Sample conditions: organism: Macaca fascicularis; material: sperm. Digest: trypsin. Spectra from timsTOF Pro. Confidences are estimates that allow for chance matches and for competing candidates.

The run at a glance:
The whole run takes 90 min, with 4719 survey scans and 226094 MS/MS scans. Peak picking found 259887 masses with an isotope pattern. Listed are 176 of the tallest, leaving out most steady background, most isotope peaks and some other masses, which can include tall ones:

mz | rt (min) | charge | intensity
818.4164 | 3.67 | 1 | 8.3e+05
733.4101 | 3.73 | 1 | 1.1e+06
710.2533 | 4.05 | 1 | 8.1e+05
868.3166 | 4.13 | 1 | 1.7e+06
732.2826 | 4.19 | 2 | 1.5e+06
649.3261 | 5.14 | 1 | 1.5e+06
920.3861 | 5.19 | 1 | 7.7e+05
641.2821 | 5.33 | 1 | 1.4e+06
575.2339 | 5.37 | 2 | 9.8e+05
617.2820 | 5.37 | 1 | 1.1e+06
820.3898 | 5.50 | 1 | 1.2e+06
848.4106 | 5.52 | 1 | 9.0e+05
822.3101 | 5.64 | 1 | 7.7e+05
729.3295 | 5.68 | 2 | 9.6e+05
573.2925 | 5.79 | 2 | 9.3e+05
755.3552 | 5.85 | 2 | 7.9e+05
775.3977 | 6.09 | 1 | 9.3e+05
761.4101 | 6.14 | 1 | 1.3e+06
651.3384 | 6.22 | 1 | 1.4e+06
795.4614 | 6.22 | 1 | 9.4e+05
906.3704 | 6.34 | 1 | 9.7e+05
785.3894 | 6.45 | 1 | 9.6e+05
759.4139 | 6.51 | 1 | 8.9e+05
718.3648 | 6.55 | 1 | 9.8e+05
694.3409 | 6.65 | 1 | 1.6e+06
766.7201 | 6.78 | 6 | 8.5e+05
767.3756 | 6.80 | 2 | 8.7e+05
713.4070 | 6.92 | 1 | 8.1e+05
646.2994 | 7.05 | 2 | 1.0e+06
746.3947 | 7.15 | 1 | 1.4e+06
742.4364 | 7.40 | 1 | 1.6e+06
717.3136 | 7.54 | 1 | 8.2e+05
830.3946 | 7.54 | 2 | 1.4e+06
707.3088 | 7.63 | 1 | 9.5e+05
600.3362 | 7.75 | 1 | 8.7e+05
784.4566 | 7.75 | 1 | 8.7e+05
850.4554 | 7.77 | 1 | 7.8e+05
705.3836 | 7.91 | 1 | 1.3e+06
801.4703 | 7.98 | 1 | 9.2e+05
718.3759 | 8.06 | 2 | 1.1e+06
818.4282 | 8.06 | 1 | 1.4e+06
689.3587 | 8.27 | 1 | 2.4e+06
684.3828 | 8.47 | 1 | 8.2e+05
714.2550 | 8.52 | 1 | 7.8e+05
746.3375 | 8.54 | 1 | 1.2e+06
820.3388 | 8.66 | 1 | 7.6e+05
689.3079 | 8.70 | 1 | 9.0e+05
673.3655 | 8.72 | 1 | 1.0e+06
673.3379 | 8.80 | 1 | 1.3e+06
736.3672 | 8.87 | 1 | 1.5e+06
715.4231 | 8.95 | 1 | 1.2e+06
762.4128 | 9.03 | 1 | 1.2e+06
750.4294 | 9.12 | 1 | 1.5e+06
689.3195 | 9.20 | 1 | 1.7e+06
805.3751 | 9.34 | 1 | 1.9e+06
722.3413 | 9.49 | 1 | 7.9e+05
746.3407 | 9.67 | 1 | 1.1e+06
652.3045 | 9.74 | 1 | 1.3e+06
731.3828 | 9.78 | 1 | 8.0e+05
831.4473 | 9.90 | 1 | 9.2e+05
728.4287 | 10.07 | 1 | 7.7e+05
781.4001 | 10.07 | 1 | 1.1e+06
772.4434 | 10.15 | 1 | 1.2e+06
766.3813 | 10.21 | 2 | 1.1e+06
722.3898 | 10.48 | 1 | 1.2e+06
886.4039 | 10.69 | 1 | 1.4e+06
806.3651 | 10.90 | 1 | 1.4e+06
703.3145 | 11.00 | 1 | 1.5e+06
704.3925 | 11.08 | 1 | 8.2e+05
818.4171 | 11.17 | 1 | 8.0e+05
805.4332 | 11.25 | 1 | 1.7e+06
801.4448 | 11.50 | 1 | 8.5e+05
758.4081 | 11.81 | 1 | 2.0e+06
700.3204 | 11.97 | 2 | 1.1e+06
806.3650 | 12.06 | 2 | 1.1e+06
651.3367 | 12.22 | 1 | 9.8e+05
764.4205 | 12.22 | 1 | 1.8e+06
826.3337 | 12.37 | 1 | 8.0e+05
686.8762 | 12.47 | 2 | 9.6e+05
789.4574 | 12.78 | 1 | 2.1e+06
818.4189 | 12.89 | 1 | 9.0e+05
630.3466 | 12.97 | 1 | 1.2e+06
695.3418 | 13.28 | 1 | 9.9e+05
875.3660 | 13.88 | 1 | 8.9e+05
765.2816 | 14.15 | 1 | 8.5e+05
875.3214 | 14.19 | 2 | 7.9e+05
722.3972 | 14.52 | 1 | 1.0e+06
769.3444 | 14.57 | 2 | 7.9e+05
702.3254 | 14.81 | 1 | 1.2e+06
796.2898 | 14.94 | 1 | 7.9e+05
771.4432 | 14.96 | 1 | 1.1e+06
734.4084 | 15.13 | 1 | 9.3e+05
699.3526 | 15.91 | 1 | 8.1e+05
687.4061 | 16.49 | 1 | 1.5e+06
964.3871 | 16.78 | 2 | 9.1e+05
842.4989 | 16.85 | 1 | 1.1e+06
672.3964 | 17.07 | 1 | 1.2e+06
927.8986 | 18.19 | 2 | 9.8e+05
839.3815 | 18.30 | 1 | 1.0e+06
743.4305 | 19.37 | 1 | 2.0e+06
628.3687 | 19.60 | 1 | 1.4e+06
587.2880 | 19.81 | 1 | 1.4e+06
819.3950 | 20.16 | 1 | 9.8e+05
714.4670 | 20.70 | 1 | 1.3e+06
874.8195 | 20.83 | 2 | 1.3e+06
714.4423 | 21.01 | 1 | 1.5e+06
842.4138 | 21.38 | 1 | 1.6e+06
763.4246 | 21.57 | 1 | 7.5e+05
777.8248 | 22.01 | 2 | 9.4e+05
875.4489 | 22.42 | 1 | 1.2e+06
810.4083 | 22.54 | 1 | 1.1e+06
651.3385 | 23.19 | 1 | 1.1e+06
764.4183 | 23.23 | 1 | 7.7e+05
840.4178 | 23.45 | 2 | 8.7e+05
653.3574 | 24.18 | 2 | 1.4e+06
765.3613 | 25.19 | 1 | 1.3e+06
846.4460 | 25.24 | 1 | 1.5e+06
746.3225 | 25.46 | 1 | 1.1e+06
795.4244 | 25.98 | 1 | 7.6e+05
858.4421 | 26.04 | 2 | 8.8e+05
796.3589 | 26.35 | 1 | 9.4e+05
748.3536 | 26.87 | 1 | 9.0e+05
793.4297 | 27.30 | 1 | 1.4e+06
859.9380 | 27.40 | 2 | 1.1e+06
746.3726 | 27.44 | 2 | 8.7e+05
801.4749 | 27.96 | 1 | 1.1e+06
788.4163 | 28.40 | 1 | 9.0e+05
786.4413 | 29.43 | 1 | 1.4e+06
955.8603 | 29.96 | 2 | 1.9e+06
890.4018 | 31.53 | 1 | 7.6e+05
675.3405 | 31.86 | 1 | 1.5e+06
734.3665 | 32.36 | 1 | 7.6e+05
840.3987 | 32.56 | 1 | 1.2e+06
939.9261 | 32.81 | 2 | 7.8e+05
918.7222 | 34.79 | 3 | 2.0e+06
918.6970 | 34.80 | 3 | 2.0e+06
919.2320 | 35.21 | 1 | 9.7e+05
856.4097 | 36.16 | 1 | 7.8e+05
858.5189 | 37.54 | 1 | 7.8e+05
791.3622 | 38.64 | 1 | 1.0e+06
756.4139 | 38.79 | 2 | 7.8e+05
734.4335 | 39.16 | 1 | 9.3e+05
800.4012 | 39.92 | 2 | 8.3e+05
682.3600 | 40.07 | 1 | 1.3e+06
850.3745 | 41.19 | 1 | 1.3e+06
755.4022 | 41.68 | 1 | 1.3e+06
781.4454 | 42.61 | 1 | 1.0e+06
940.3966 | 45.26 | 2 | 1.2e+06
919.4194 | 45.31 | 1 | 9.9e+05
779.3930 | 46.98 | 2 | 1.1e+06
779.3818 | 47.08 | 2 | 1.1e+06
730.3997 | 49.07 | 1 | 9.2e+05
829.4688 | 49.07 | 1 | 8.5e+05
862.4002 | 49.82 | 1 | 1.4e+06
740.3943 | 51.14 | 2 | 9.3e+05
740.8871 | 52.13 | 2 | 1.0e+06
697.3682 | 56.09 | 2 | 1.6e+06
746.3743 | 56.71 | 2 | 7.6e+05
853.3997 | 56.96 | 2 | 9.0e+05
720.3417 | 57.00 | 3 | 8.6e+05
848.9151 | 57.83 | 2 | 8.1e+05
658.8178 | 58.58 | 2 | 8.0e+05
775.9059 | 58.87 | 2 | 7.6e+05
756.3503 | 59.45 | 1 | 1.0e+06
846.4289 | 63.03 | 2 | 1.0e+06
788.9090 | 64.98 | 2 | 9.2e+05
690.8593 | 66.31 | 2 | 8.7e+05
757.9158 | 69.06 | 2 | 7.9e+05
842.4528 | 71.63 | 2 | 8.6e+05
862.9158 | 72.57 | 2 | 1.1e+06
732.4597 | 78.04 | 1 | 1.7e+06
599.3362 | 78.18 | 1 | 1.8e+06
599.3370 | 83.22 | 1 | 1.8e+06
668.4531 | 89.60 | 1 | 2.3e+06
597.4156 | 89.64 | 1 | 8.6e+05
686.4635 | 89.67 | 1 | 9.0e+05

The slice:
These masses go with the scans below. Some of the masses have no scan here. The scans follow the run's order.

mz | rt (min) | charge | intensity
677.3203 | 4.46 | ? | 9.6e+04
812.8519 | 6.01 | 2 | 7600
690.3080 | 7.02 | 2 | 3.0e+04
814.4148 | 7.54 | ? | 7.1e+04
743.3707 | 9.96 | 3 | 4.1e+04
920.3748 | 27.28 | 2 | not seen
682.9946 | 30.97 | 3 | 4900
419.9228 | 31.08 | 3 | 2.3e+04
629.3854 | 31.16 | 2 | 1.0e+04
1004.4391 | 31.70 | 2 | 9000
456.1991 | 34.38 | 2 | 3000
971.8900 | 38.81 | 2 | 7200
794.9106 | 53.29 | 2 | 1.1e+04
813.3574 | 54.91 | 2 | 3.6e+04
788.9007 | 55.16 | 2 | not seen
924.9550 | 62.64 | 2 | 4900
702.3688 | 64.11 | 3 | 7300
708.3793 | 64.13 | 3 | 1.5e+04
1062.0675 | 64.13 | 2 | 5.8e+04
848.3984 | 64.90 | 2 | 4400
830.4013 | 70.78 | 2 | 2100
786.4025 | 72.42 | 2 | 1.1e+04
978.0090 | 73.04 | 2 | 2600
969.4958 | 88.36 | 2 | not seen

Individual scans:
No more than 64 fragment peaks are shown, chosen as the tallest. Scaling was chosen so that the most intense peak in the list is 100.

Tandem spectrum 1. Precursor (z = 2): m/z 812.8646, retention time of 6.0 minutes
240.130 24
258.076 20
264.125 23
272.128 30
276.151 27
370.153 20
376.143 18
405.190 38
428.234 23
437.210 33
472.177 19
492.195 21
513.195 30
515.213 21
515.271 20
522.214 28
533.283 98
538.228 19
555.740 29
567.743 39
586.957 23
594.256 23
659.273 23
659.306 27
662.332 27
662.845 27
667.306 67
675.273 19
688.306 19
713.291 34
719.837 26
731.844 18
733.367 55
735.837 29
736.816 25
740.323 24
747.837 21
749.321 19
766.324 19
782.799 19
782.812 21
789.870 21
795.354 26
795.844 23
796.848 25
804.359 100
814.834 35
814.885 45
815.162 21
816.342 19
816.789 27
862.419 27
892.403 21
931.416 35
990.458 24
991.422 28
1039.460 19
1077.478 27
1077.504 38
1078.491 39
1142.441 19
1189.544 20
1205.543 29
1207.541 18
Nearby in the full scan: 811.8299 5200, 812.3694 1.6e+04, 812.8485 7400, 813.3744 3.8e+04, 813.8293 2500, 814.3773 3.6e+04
Annotation:
ion	m/z
y2+	276.15
y3+	405.19
y4+	533.28
y5+	662.33
y6+	733.37
y7+	862.42
y8+	990.46
y9+	1077.50
y10+	1205.54
y11++	667.31
y4-H2O+	515.27
a2+	264.13
parent-NH3++	804.36
Candidate: YQQQSQEAEKEEK
Probability: 99%

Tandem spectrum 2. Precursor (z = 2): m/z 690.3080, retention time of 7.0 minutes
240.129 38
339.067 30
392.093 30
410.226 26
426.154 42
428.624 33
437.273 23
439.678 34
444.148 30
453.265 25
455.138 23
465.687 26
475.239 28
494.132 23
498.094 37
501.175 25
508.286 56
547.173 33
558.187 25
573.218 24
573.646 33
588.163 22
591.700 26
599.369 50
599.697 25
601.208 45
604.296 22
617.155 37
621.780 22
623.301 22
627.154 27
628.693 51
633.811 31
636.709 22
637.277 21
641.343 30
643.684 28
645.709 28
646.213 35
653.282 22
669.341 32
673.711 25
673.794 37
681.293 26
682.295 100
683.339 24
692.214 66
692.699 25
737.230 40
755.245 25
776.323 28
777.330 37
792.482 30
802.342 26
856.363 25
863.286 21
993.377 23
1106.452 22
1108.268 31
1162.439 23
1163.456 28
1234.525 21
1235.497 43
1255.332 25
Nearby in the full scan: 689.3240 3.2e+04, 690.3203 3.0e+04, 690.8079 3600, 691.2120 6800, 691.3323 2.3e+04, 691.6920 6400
Annotation: no assignments
Candidate: no peptide assigned

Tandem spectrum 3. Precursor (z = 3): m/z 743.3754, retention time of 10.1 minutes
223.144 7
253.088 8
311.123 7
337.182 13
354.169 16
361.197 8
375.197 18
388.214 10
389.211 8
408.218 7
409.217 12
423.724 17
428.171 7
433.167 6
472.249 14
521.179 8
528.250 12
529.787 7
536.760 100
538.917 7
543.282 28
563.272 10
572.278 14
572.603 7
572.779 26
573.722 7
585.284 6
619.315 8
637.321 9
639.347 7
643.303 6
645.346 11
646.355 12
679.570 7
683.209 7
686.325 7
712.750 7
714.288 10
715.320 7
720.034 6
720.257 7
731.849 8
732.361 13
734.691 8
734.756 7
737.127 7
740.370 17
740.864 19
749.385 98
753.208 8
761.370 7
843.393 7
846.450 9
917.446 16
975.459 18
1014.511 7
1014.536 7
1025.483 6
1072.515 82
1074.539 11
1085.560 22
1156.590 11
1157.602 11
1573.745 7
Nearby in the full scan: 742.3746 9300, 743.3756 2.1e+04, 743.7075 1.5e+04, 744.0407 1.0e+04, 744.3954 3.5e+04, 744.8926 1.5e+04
Annotation:
ion	m/z
y4+	388.21
y6+	645.35
y10+	975.46
y11+	1072.52
y11++	536.76
y12++	572.28
y16++	740.37
b7+	749.39
b10+	1014.54
b11+	1085.56
b12+	1156.59
y11-NH3++	528.25
y12-H2O++	563.27
y16-NH3++	731.85
b7-NH3+	732.36
int. PPAA	337.18
int. PPAAA	408.22
int. PGGTD	428.17
int. PQQPPA	619.32
b12+ isotope	1157.60
Candidate: APVQPQQPPAAAPGGTDEKPSGK
Probability: 90%

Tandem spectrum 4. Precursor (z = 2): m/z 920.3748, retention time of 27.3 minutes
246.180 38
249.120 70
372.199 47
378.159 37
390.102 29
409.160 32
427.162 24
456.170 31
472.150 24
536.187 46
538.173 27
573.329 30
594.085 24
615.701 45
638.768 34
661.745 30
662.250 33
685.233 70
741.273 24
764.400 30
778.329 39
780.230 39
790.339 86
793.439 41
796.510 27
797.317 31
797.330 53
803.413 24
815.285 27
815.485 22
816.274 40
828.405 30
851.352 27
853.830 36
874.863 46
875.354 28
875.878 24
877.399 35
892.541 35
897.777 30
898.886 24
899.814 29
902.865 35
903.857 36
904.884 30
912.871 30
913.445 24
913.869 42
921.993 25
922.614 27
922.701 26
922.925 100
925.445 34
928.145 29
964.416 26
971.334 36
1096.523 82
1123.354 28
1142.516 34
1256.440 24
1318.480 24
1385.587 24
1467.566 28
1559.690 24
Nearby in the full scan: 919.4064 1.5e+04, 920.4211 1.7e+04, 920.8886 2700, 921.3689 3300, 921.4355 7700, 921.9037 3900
Annotation:
ion	m/z
y2+	246.18
y9+	1096.52
y11+	1385.59
y13++	790.34
b7+	815.29
b11+	1318.48
Candidate: MEGHC(cam)EAEC(cam)LTFEVK
Probability: 90%

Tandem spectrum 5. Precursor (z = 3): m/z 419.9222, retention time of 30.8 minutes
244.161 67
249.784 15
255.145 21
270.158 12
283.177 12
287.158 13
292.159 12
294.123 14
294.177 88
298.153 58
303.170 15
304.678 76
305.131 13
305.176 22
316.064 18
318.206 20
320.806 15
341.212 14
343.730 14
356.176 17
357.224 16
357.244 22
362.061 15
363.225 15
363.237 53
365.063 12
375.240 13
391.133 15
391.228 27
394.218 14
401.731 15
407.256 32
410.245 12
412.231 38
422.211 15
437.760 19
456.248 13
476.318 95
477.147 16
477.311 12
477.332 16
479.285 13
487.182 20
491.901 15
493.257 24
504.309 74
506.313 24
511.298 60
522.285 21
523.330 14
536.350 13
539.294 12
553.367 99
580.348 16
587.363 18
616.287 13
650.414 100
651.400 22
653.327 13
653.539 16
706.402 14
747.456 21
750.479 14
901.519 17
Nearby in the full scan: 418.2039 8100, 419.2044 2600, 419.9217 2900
Annotation:
ion	m/z
y2+	244.16
y3+	357.24
y5+	553.37
y6+	650.41
y7+	747.46
b4+	511.30
b5++	304.68
b7++	401.73
b8+	901.52
y5-NH3+	536.35
int. PPV	294.18
int. PPPV	391.23
int. WKP	412.23
int. PPPVI	504.31
Candidate: PVWKPPPVIPK
Probability: 95%

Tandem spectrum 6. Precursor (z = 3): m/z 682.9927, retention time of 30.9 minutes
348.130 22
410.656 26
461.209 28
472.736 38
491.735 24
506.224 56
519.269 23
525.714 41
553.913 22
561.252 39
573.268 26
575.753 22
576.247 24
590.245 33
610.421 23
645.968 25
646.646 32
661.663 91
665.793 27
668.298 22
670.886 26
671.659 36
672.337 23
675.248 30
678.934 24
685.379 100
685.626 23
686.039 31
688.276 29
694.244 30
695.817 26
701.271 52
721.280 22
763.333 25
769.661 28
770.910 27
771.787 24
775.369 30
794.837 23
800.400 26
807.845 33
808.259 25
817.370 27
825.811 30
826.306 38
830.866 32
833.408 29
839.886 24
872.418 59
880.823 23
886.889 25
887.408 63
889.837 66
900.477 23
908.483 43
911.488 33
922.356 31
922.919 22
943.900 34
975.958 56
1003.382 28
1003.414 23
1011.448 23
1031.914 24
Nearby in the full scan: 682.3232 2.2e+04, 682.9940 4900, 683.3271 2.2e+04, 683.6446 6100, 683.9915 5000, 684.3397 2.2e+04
Annotation:
ion	m/z
y6+	685.38
y7+	800.40
y14++	839.89
b9+	1011.45
b9++	506.22
parent-CH4SO+++	661.66
Candidate: PGLTHTM(ox)EQHVDPEALQK
Probability: 50%

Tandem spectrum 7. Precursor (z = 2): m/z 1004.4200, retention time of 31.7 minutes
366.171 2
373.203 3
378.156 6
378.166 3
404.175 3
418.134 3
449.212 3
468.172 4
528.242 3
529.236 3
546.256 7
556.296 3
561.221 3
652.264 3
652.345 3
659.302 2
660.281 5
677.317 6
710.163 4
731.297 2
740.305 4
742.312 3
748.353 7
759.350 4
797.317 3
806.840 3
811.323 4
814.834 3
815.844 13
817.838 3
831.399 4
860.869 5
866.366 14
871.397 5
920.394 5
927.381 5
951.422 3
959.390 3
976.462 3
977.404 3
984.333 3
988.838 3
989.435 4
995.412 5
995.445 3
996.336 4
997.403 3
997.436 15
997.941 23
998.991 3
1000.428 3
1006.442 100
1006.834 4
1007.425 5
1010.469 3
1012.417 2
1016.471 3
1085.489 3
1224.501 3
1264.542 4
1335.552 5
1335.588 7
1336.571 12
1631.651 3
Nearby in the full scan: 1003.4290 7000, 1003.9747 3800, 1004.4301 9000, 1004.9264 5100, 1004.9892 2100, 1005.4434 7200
Annotation:
ion	m/z
y6+	740.31
y14++	815.84
y15++	866.37
b3+	378.17
b5+	546.26
y14-H2O++	806.84
b5-H2O+	528.24
parent-H2O++	995.41
Candidate: FETPAPNYYNASVSC(cam)C(cam)K
Probability: 90%

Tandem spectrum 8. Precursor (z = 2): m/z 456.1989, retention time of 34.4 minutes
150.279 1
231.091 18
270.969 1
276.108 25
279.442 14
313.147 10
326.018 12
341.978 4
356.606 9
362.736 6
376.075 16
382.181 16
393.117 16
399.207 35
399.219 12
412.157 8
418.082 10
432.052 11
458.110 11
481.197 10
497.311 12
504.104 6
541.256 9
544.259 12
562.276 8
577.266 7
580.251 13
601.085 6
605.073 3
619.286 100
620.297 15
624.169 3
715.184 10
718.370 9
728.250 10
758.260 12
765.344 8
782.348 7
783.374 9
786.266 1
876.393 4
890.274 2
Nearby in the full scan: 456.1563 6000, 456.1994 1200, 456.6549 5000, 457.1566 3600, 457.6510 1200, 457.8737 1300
Annotation:
ion	m/z
y3+	399.21
y4+	562.28
y5+	619.29
y6+	782.35
y3-NH3+	382.18
y4-H2O+	544.26
y6-NH3+	765.34
Candidate: EYGYSHR
Probability: 95%

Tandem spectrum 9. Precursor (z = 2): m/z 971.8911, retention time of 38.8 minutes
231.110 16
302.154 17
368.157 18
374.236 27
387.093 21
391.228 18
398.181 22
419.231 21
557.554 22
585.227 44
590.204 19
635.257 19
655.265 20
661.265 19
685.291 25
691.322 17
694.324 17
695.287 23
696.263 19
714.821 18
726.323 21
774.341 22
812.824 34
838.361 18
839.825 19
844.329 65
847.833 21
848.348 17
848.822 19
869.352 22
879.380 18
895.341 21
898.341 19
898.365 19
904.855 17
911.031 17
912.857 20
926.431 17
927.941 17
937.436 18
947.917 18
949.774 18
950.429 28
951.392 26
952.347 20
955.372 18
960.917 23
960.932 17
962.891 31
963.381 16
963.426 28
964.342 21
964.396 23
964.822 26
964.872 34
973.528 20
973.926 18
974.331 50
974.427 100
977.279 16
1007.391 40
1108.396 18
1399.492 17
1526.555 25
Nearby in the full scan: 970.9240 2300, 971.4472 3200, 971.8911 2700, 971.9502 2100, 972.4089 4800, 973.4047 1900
Annotation:
ion	m/z
y4+	585.23
y6+	844.33
y7+	1007.39
y13++	847.83
y14++	898.37
b4+	419.23
b2-H2O+	231.11
b3-H2O+	302.15
parent-H2O++	962.89
parent-NH3++	963.38
Candidate: FTAVED(-h2o)QYYC(cam)VDC(cam)YK
Probability: 20%
Alternative assignments: FTAVE(-h2o)DQYYC(cam)VDC(cam)YK - 15%

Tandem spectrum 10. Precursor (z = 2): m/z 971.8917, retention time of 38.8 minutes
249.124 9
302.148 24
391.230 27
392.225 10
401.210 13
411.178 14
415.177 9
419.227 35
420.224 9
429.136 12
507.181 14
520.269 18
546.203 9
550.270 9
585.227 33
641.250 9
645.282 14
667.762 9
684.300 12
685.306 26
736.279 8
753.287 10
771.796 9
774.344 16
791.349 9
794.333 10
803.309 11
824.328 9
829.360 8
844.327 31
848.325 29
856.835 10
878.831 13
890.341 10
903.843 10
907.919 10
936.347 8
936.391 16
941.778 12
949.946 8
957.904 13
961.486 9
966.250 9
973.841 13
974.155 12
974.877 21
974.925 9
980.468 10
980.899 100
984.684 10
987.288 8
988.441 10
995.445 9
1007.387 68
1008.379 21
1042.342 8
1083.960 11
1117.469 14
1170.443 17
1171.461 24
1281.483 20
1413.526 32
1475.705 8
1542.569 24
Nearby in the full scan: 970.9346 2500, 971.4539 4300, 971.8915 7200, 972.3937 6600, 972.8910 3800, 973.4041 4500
Annotation:
ion	m/z
y4+	585.23
y5+	684.30
y6+	844.33
y7+	1007.39
y8+	1170.44
y10+	1413.53
y11+	1542.57
y11++	771.80
y13++	856.84
b3+	302.15
b4+	401.21
b6+	645.28
b8+	936.39
y9-NH3+	1281.48
y9-NH3++	641.25
y13-NH3++	848.33
int. AVED	415.18
Candidate: FT(-h2o)AVEDQYYC(cam)VDC(cam)YK
Probability: 50%
Alternative assignments: FTAVE(-h2o)DQYYC(cam)VDC(cam)YK - 15%

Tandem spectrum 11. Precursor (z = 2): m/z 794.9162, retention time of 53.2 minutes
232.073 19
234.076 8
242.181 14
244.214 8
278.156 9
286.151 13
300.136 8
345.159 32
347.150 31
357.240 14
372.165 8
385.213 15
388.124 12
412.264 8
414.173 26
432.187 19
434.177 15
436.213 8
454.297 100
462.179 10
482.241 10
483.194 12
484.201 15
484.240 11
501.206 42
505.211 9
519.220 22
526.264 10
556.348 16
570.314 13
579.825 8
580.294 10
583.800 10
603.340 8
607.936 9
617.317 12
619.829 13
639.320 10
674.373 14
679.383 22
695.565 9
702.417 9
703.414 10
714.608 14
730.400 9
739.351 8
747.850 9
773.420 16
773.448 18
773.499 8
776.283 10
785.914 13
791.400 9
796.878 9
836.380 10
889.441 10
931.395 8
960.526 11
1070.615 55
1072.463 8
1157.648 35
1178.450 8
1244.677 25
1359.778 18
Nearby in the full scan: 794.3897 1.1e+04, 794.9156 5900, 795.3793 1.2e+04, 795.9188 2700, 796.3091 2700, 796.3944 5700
Annotation:
ion	m/z
y4+	454.30
y6+	702.42
y7+	773.45
y10+	1070.62
y11+	1157.65
y12+	1244.68
y13++	679.38
b2+	232.07
b3+	345.16
b4+	432.19
b5+	519.22
b4-H2O+	414.17
b5-H2O+	501.21
parent-H2O++	785.91
Candidate: C(cam)ALSSPSLAFTPPIK
Probability: 99%

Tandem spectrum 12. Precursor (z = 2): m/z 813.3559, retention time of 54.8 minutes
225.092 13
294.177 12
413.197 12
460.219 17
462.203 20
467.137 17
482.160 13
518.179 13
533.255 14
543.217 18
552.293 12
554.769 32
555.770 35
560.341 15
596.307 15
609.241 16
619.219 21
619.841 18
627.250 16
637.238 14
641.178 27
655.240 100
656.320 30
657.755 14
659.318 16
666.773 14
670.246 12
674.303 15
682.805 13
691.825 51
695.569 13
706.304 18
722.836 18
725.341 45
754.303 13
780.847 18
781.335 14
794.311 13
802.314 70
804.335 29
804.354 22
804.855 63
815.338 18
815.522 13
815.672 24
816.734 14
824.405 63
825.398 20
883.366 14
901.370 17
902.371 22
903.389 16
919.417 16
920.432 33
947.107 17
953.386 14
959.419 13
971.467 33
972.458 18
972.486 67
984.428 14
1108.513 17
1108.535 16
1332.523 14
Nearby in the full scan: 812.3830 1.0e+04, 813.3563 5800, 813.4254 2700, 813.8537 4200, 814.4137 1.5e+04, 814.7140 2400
Annotation:
ion	m/z
y2+	294.18
y7+	725.34
y8+	824.41
y9+	971.47
y10+	1108.54
y10++	554.77
b4+	518.18
b5+	655.24
b6+	802.31
b7+	901.37
b12+	1332.52
b12++	666.77
y12-NH3++	682.81
b5-H2O+	637.24
b7-H2O+	883.37
b12-H2O++	657.76
parent-H2O++	804.35
parent-NH3++	804.86
Candidate: EDWSHFVSSAGEFK
Probability: 70%

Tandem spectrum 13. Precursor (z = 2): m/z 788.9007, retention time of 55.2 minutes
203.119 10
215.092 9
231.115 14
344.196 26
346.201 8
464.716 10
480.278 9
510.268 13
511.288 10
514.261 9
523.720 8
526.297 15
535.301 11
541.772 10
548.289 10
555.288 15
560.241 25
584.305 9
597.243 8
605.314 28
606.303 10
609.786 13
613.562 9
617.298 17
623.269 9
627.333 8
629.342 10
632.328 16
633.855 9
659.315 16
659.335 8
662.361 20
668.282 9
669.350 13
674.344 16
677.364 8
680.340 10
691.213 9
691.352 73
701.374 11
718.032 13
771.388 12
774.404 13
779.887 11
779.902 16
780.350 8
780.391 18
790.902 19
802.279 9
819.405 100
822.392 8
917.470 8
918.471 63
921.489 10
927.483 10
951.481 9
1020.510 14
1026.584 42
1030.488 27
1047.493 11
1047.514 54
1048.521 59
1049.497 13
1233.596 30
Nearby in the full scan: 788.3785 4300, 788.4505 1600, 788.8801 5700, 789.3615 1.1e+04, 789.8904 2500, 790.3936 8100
Annotation:
ion	m/z
y6+	691.35
y7+	819.41
y8+	918.47
y9+	1047.51
y10+	1233.60
y10++	617.30
b2+	231.12
b3+	344.20
b5+	659.32
b9+	1030.49
a2+	203.12
parent-H2O++	779.89
parent-H2O++ isotope	780.39
y9+ isotope	1048.52
Candidate: VMLWEVQSGQMLR
Probability: 90%

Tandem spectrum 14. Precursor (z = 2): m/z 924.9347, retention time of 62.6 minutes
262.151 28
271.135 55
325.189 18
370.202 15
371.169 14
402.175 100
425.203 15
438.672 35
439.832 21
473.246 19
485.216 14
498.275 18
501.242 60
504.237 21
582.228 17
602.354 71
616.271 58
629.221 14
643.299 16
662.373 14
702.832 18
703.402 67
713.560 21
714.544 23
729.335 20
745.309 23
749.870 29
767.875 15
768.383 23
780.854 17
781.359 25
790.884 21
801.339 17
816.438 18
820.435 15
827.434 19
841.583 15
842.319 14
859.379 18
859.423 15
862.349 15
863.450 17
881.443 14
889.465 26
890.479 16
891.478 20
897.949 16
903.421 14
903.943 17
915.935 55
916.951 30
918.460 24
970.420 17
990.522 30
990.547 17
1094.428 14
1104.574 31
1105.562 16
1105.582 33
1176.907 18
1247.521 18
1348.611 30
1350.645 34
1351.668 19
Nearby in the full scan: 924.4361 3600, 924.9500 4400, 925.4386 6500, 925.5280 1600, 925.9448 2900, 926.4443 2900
Annotation:
ion	m/z
y2+	262.15
y5+	602.35
y6+	703.40
y8+	990.52
y9+	1104.57
b3+	271.14
b4+	402.18
b5+	501.24
b6+	616.27
b7+	745.31
b11+	1247.52
y13-NH3++	781.36
b8-NH3+	842.32
a5+	473.25
parent-H2O++	915.94
y9+ isotope	1105.58
Candidate: GNVMVDENTWTNLLSR
Probability: 99%

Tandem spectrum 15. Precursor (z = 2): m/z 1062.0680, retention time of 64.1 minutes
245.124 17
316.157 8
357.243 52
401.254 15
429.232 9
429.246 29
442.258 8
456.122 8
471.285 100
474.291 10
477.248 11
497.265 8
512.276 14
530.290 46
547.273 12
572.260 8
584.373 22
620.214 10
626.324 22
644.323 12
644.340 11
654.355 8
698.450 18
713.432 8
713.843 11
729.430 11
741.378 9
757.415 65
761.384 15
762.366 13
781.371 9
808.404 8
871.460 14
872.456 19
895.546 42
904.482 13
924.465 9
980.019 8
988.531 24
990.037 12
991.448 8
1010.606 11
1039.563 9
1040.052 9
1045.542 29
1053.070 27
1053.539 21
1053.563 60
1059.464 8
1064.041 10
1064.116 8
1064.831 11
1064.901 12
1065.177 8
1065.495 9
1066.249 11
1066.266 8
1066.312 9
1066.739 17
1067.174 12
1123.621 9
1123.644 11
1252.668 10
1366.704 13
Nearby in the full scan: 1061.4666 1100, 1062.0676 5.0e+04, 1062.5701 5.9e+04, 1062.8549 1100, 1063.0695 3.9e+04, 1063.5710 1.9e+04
Annotation:
ion	m/z
y3+	357.24
y4+	471.29
y5+	584.37
y8+	895.55
y10+	1123.64
y11+	1252.67
y12+	1366.70
y16++	904.48
y18++	988.53
b2+	245.12
b3+	316.16
b4+	429.25
b5+	530.29
b6+	644.34
b7+	757.42
b8+	871.46
y18-NH3++	980.02
b5-H2O+	512.28
b6-H2O+	626.32
parent-H2O++	1053.07
parent-NH3++	1053.56
int. LTNI	442.26
int. PALTN	497.27
Candidate: FPALTNINENNPTLLNPIK
Probability: 99%

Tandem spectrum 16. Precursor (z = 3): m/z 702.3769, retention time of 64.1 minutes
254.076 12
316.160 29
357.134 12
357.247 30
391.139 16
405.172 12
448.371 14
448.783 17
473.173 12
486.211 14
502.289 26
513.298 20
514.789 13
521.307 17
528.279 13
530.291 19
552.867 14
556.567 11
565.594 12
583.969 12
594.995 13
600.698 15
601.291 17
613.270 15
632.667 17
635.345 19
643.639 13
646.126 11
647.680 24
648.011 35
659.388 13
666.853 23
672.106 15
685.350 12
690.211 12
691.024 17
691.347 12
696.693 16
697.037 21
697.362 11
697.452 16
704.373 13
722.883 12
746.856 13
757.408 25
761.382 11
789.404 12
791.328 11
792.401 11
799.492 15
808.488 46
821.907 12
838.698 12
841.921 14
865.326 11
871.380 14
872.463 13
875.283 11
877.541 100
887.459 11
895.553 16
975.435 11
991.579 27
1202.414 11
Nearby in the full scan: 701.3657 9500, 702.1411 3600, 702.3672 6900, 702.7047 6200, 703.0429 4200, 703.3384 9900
Annotation:
ion	m/z
y3+	357.25
y6+	697.45
y8+	877.54
y9+	991.58
b3+	316.16
b5+	530.29
b7+	757.41
y13-NH3++	722.88
parent-NH3+++	696.69
Candidate: FPALTNINENNPT(-h2o)LLNPIK
Probability: 35%

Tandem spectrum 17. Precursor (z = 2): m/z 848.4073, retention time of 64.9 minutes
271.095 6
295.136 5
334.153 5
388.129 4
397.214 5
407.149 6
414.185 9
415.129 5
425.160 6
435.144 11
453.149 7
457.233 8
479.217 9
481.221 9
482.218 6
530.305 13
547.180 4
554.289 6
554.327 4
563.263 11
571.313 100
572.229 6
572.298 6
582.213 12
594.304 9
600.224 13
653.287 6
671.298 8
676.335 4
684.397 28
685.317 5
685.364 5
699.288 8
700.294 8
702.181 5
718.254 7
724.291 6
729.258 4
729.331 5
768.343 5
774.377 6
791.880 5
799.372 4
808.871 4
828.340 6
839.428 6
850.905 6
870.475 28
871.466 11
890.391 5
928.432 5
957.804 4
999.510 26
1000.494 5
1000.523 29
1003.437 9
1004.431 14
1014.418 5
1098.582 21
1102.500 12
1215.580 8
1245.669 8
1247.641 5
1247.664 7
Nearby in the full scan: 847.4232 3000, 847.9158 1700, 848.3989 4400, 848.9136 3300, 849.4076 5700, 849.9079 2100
Annotation:
ion	m/z
y4+	530.31
y6+	774.38
y8+	1003.44
y9+	1102.50
y10+	1215.58
b2+	334.15
b3+	481.22
b4+	594.30
Candidate: WFFLVNDEDNQIR
Probability: 90%
Another precursor seems to contribute: NSSYFVEWIPNNVK/2 at m/z 848.91, with y5+ 571.31, y6+ 684.40, y7+ 870.48, y9+ 1098.58

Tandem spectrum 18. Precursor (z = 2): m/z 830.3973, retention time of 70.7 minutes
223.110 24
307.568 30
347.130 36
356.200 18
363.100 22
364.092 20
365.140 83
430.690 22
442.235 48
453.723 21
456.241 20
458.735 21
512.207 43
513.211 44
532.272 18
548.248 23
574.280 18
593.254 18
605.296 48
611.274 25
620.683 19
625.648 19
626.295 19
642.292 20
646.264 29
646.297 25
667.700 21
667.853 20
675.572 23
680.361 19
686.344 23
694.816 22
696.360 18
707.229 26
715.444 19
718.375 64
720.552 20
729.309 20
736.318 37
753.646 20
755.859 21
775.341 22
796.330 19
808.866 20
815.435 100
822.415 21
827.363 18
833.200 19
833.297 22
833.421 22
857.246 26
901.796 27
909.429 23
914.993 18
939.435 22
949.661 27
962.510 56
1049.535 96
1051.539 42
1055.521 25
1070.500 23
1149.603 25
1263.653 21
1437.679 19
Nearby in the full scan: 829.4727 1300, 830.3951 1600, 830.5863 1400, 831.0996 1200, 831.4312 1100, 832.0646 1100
Annotation:
ion	m/z
y4+	442.24
y5+	605.30
y6+	718.38
y7+	815.44
y8+	962.51
y9+	1049.54
b3+	365.14
b4+	512.21
b5+	611.27
b9+	1055.52
y12-H2O++	696.36
b3-H2O+	347.13
b5-H2O+	593.25
b7-H2O+	827.36
a2+	223.11
Candidate: YSNFVSFPLYLN(-nh3)GR
Probability: 70%

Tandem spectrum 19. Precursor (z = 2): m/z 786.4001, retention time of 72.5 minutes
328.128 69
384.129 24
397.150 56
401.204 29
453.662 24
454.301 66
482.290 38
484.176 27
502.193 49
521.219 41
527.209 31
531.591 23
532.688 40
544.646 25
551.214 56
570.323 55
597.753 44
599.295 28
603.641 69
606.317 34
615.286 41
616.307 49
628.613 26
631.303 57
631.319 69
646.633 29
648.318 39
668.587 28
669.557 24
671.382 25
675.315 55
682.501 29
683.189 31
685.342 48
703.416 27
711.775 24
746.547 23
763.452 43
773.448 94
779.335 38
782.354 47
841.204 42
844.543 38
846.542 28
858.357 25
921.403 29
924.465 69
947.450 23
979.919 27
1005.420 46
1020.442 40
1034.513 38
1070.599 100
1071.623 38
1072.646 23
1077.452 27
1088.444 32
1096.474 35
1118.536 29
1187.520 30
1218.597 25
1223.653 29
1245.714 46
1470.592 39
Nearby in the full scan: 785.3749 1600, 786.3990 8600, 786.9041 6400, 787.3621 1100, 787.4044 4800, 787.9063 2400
Annotation:
ion	m/z
y4+	454.30
y7+	773.45
y10+	1070.60
b3+	328.13
b5+	502.19
b11+	1118.54
y11-H2O++	570.32
b4-H2O+	397.15
b5-H2O+	484.18
Candidate: C(pyrocam)ALSSPSLAFTPPIK
Probability: 40%

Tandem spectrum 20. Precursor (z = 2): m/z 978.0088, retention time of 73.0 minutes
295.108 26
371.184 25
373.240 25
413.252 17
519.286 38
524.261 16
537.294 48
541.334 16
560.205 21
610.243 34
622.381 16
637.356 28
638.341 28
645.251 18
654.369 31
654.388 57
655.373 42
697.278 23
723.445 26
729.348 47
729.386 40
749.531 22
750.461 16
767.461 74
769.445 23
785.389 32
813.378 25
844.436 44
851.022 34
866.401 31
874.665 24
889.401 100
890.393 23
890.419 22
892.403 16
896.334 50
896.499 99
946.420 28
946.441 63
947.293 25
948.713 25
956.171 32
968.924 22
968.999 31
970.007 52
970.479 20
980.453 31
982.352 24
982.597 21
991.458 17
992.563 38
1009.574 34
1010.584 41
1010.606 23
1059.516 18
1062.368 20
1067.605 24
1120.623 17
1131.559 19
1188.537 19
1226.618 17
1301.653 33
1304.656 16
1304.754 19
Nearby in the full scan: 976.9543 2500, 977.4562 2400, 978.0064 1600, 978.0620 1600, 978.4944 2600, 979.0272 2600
Annotation:
ion	m/z
y6+	729.39
y7+	889.40
y8+	946.44
y9+	1059.52
y11+	1301.65
b6+	654.39
b7+	767.46
b8+	896.50
b9+	1009.57
b11+	1226.62
b5-NH3+	524.26
b6-NH3+	637.36
b9-NH3+	992.56
parent-H2O++	969.00
b9+ isotope	1010.58
Candidate: QVLAELLELGC(cam)PEQSLR
Probability: 90%

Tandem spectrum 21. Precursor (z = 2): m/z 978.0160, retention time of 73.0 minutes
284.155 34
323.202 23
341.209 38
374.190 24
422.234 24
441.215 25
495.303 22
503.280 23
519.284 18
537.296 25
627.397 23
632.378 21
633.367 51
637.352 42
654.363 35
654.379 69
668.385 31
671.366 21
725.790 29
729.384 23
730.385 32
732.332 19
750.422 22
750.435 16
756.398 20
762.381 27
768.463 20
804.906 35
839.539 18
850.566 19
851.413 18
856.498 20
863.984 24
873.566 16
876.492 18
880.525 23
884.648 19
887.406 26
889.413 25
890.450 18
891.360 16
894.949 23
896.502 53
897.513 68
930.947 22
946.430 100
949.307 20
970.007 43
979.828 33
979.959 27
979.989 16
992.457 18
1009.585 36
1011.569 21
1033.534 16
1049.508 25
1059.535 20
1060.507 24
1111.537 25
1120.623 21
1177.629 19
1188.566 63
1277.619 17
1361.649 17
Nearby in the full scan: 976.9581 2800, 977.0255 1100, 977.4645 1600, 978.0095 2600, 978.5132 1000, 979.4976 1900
Same precursor as scan 20 and at about the same time. Recurring here: that scan's b6+, b8+, b9+, y6+, y7+ and y8+.
Annotation:
ion	m/z
y6+	729.38
y7+	889.41
y8+	946.43
y10+	1188.57
b6+	654.38
b8+	896.50
b9+	1009.59
b3-H2O+	323.20
b6-NH3+	637.35
b7-NH3+	750.44
Candidate: QVLAELLELGC(cam)PEQSLR
Probability: 90%

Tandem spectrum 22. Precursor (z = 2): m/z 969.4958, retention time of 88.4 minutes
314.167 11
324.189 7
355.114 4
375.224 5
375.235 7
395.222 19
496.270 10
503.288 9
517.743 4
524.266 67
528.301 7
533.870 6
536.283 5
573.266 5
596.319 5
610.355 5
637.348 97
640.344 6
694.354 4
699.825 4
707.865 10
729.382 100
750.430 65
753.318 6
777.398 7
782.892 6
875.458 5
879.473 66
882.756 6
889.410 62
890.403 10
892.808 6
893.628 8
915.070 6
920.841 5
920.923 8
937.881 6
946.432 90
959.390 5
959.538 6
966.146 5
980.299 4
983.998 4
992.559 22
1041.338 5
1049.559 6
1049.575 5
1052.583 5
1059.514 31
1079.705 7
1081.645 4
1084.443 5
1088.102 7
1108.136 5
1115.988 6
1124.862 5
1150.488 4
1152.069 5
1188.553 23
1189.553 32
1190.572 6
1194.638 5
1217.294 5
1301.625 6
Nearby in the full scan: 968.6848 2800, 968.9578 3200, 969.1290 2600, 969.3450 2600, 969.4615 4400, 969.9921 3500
Against scan 20, this peptide measures about 17.03 Da lighter. Shared peaks include that scan's y6+, y7+, y8+, y9+ and y11+. Moved by the same mass: that scan's b6+ to 637.35, b7+ to 750.43, b8+ to 879.47, b9+ to 992.56.
Annotation:
ion	m/z
y3+	375.24
y4+	503.29
y6+	729.38
y7+	889.41
y8+	946.43
y9+	1059.51
y10+	1188.55
y11+	1301.63
y12++	707.87
b3+	324.19
b4+	395.22
b5+	524.27
b6+	637.35
b7+	750.43
b8+	879.47
b9+	992.56
b10+	1049.58
a5+	496.27
int. LAE	314.17
y10+ isotope	1189.55
Candidate: (pyro)-QVLAELLELGC(cam)PEQSLR
Probability: 99%

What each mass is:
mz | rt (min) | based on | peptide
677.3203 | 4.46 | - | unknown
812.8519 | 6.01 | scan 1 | YQQQSQEAEKEEK
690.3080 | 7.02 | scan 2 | unknown
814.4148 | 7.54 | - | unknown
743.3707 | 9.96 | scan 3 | APVQPQQPPAAAPGGTDEKPSGK
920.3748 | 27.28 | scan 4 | MEGHC(cam)EAEC(cam)LTFEVK
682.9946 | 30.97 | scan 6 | PGLTHTM(ox)EQHVDPEALQK (uncertain)
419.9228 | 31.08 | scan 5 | PVWKPPPVIPK
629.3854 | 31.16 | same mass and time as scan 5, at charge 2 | PVWKPPPVIPK
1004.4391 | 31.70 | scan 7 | FETPAPNYYNASVSC(cam)C(cam)K
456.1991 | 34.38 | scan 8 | EYGYSHR
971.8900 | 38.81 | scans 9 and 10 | FT(-h2o)AVEDQYYC(cam)VDC(cam)YK (uncertain)
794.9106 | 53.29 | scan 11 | C(cam)ALSSPSLAFTPPIK
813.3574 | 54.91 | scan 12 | EDWSHFVSSAGEFK (uncertain)
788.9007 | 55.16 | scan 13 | VMLWEVQSGQMLR
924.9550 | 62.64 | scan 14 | GNVMVDENTWTNLLSR
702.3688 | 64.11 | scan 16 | FPALTNINENNPT(-h2o)LLNPIK (only a guess)
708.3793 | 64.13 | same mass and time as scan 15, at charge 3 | FPALTNINENNPTLLNPIK
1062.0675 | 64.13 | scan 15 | FPALTNINENNPTLLNPIK
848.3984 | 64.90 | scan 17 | WFFLVNDEDNQIR
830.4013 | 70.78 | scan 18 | YSNFVSFPLYLN(-nh3)GR (uncertain)
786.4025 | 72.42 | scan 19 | C(pyrocam)ALSSPSLAFTPPIK (only a guess)
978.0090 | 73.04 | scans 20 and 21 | QVLAELLELGC(cam)PEQSLR
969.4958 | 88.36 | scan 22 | (pyro)-QVLAELLELGC(cam)PEQSLR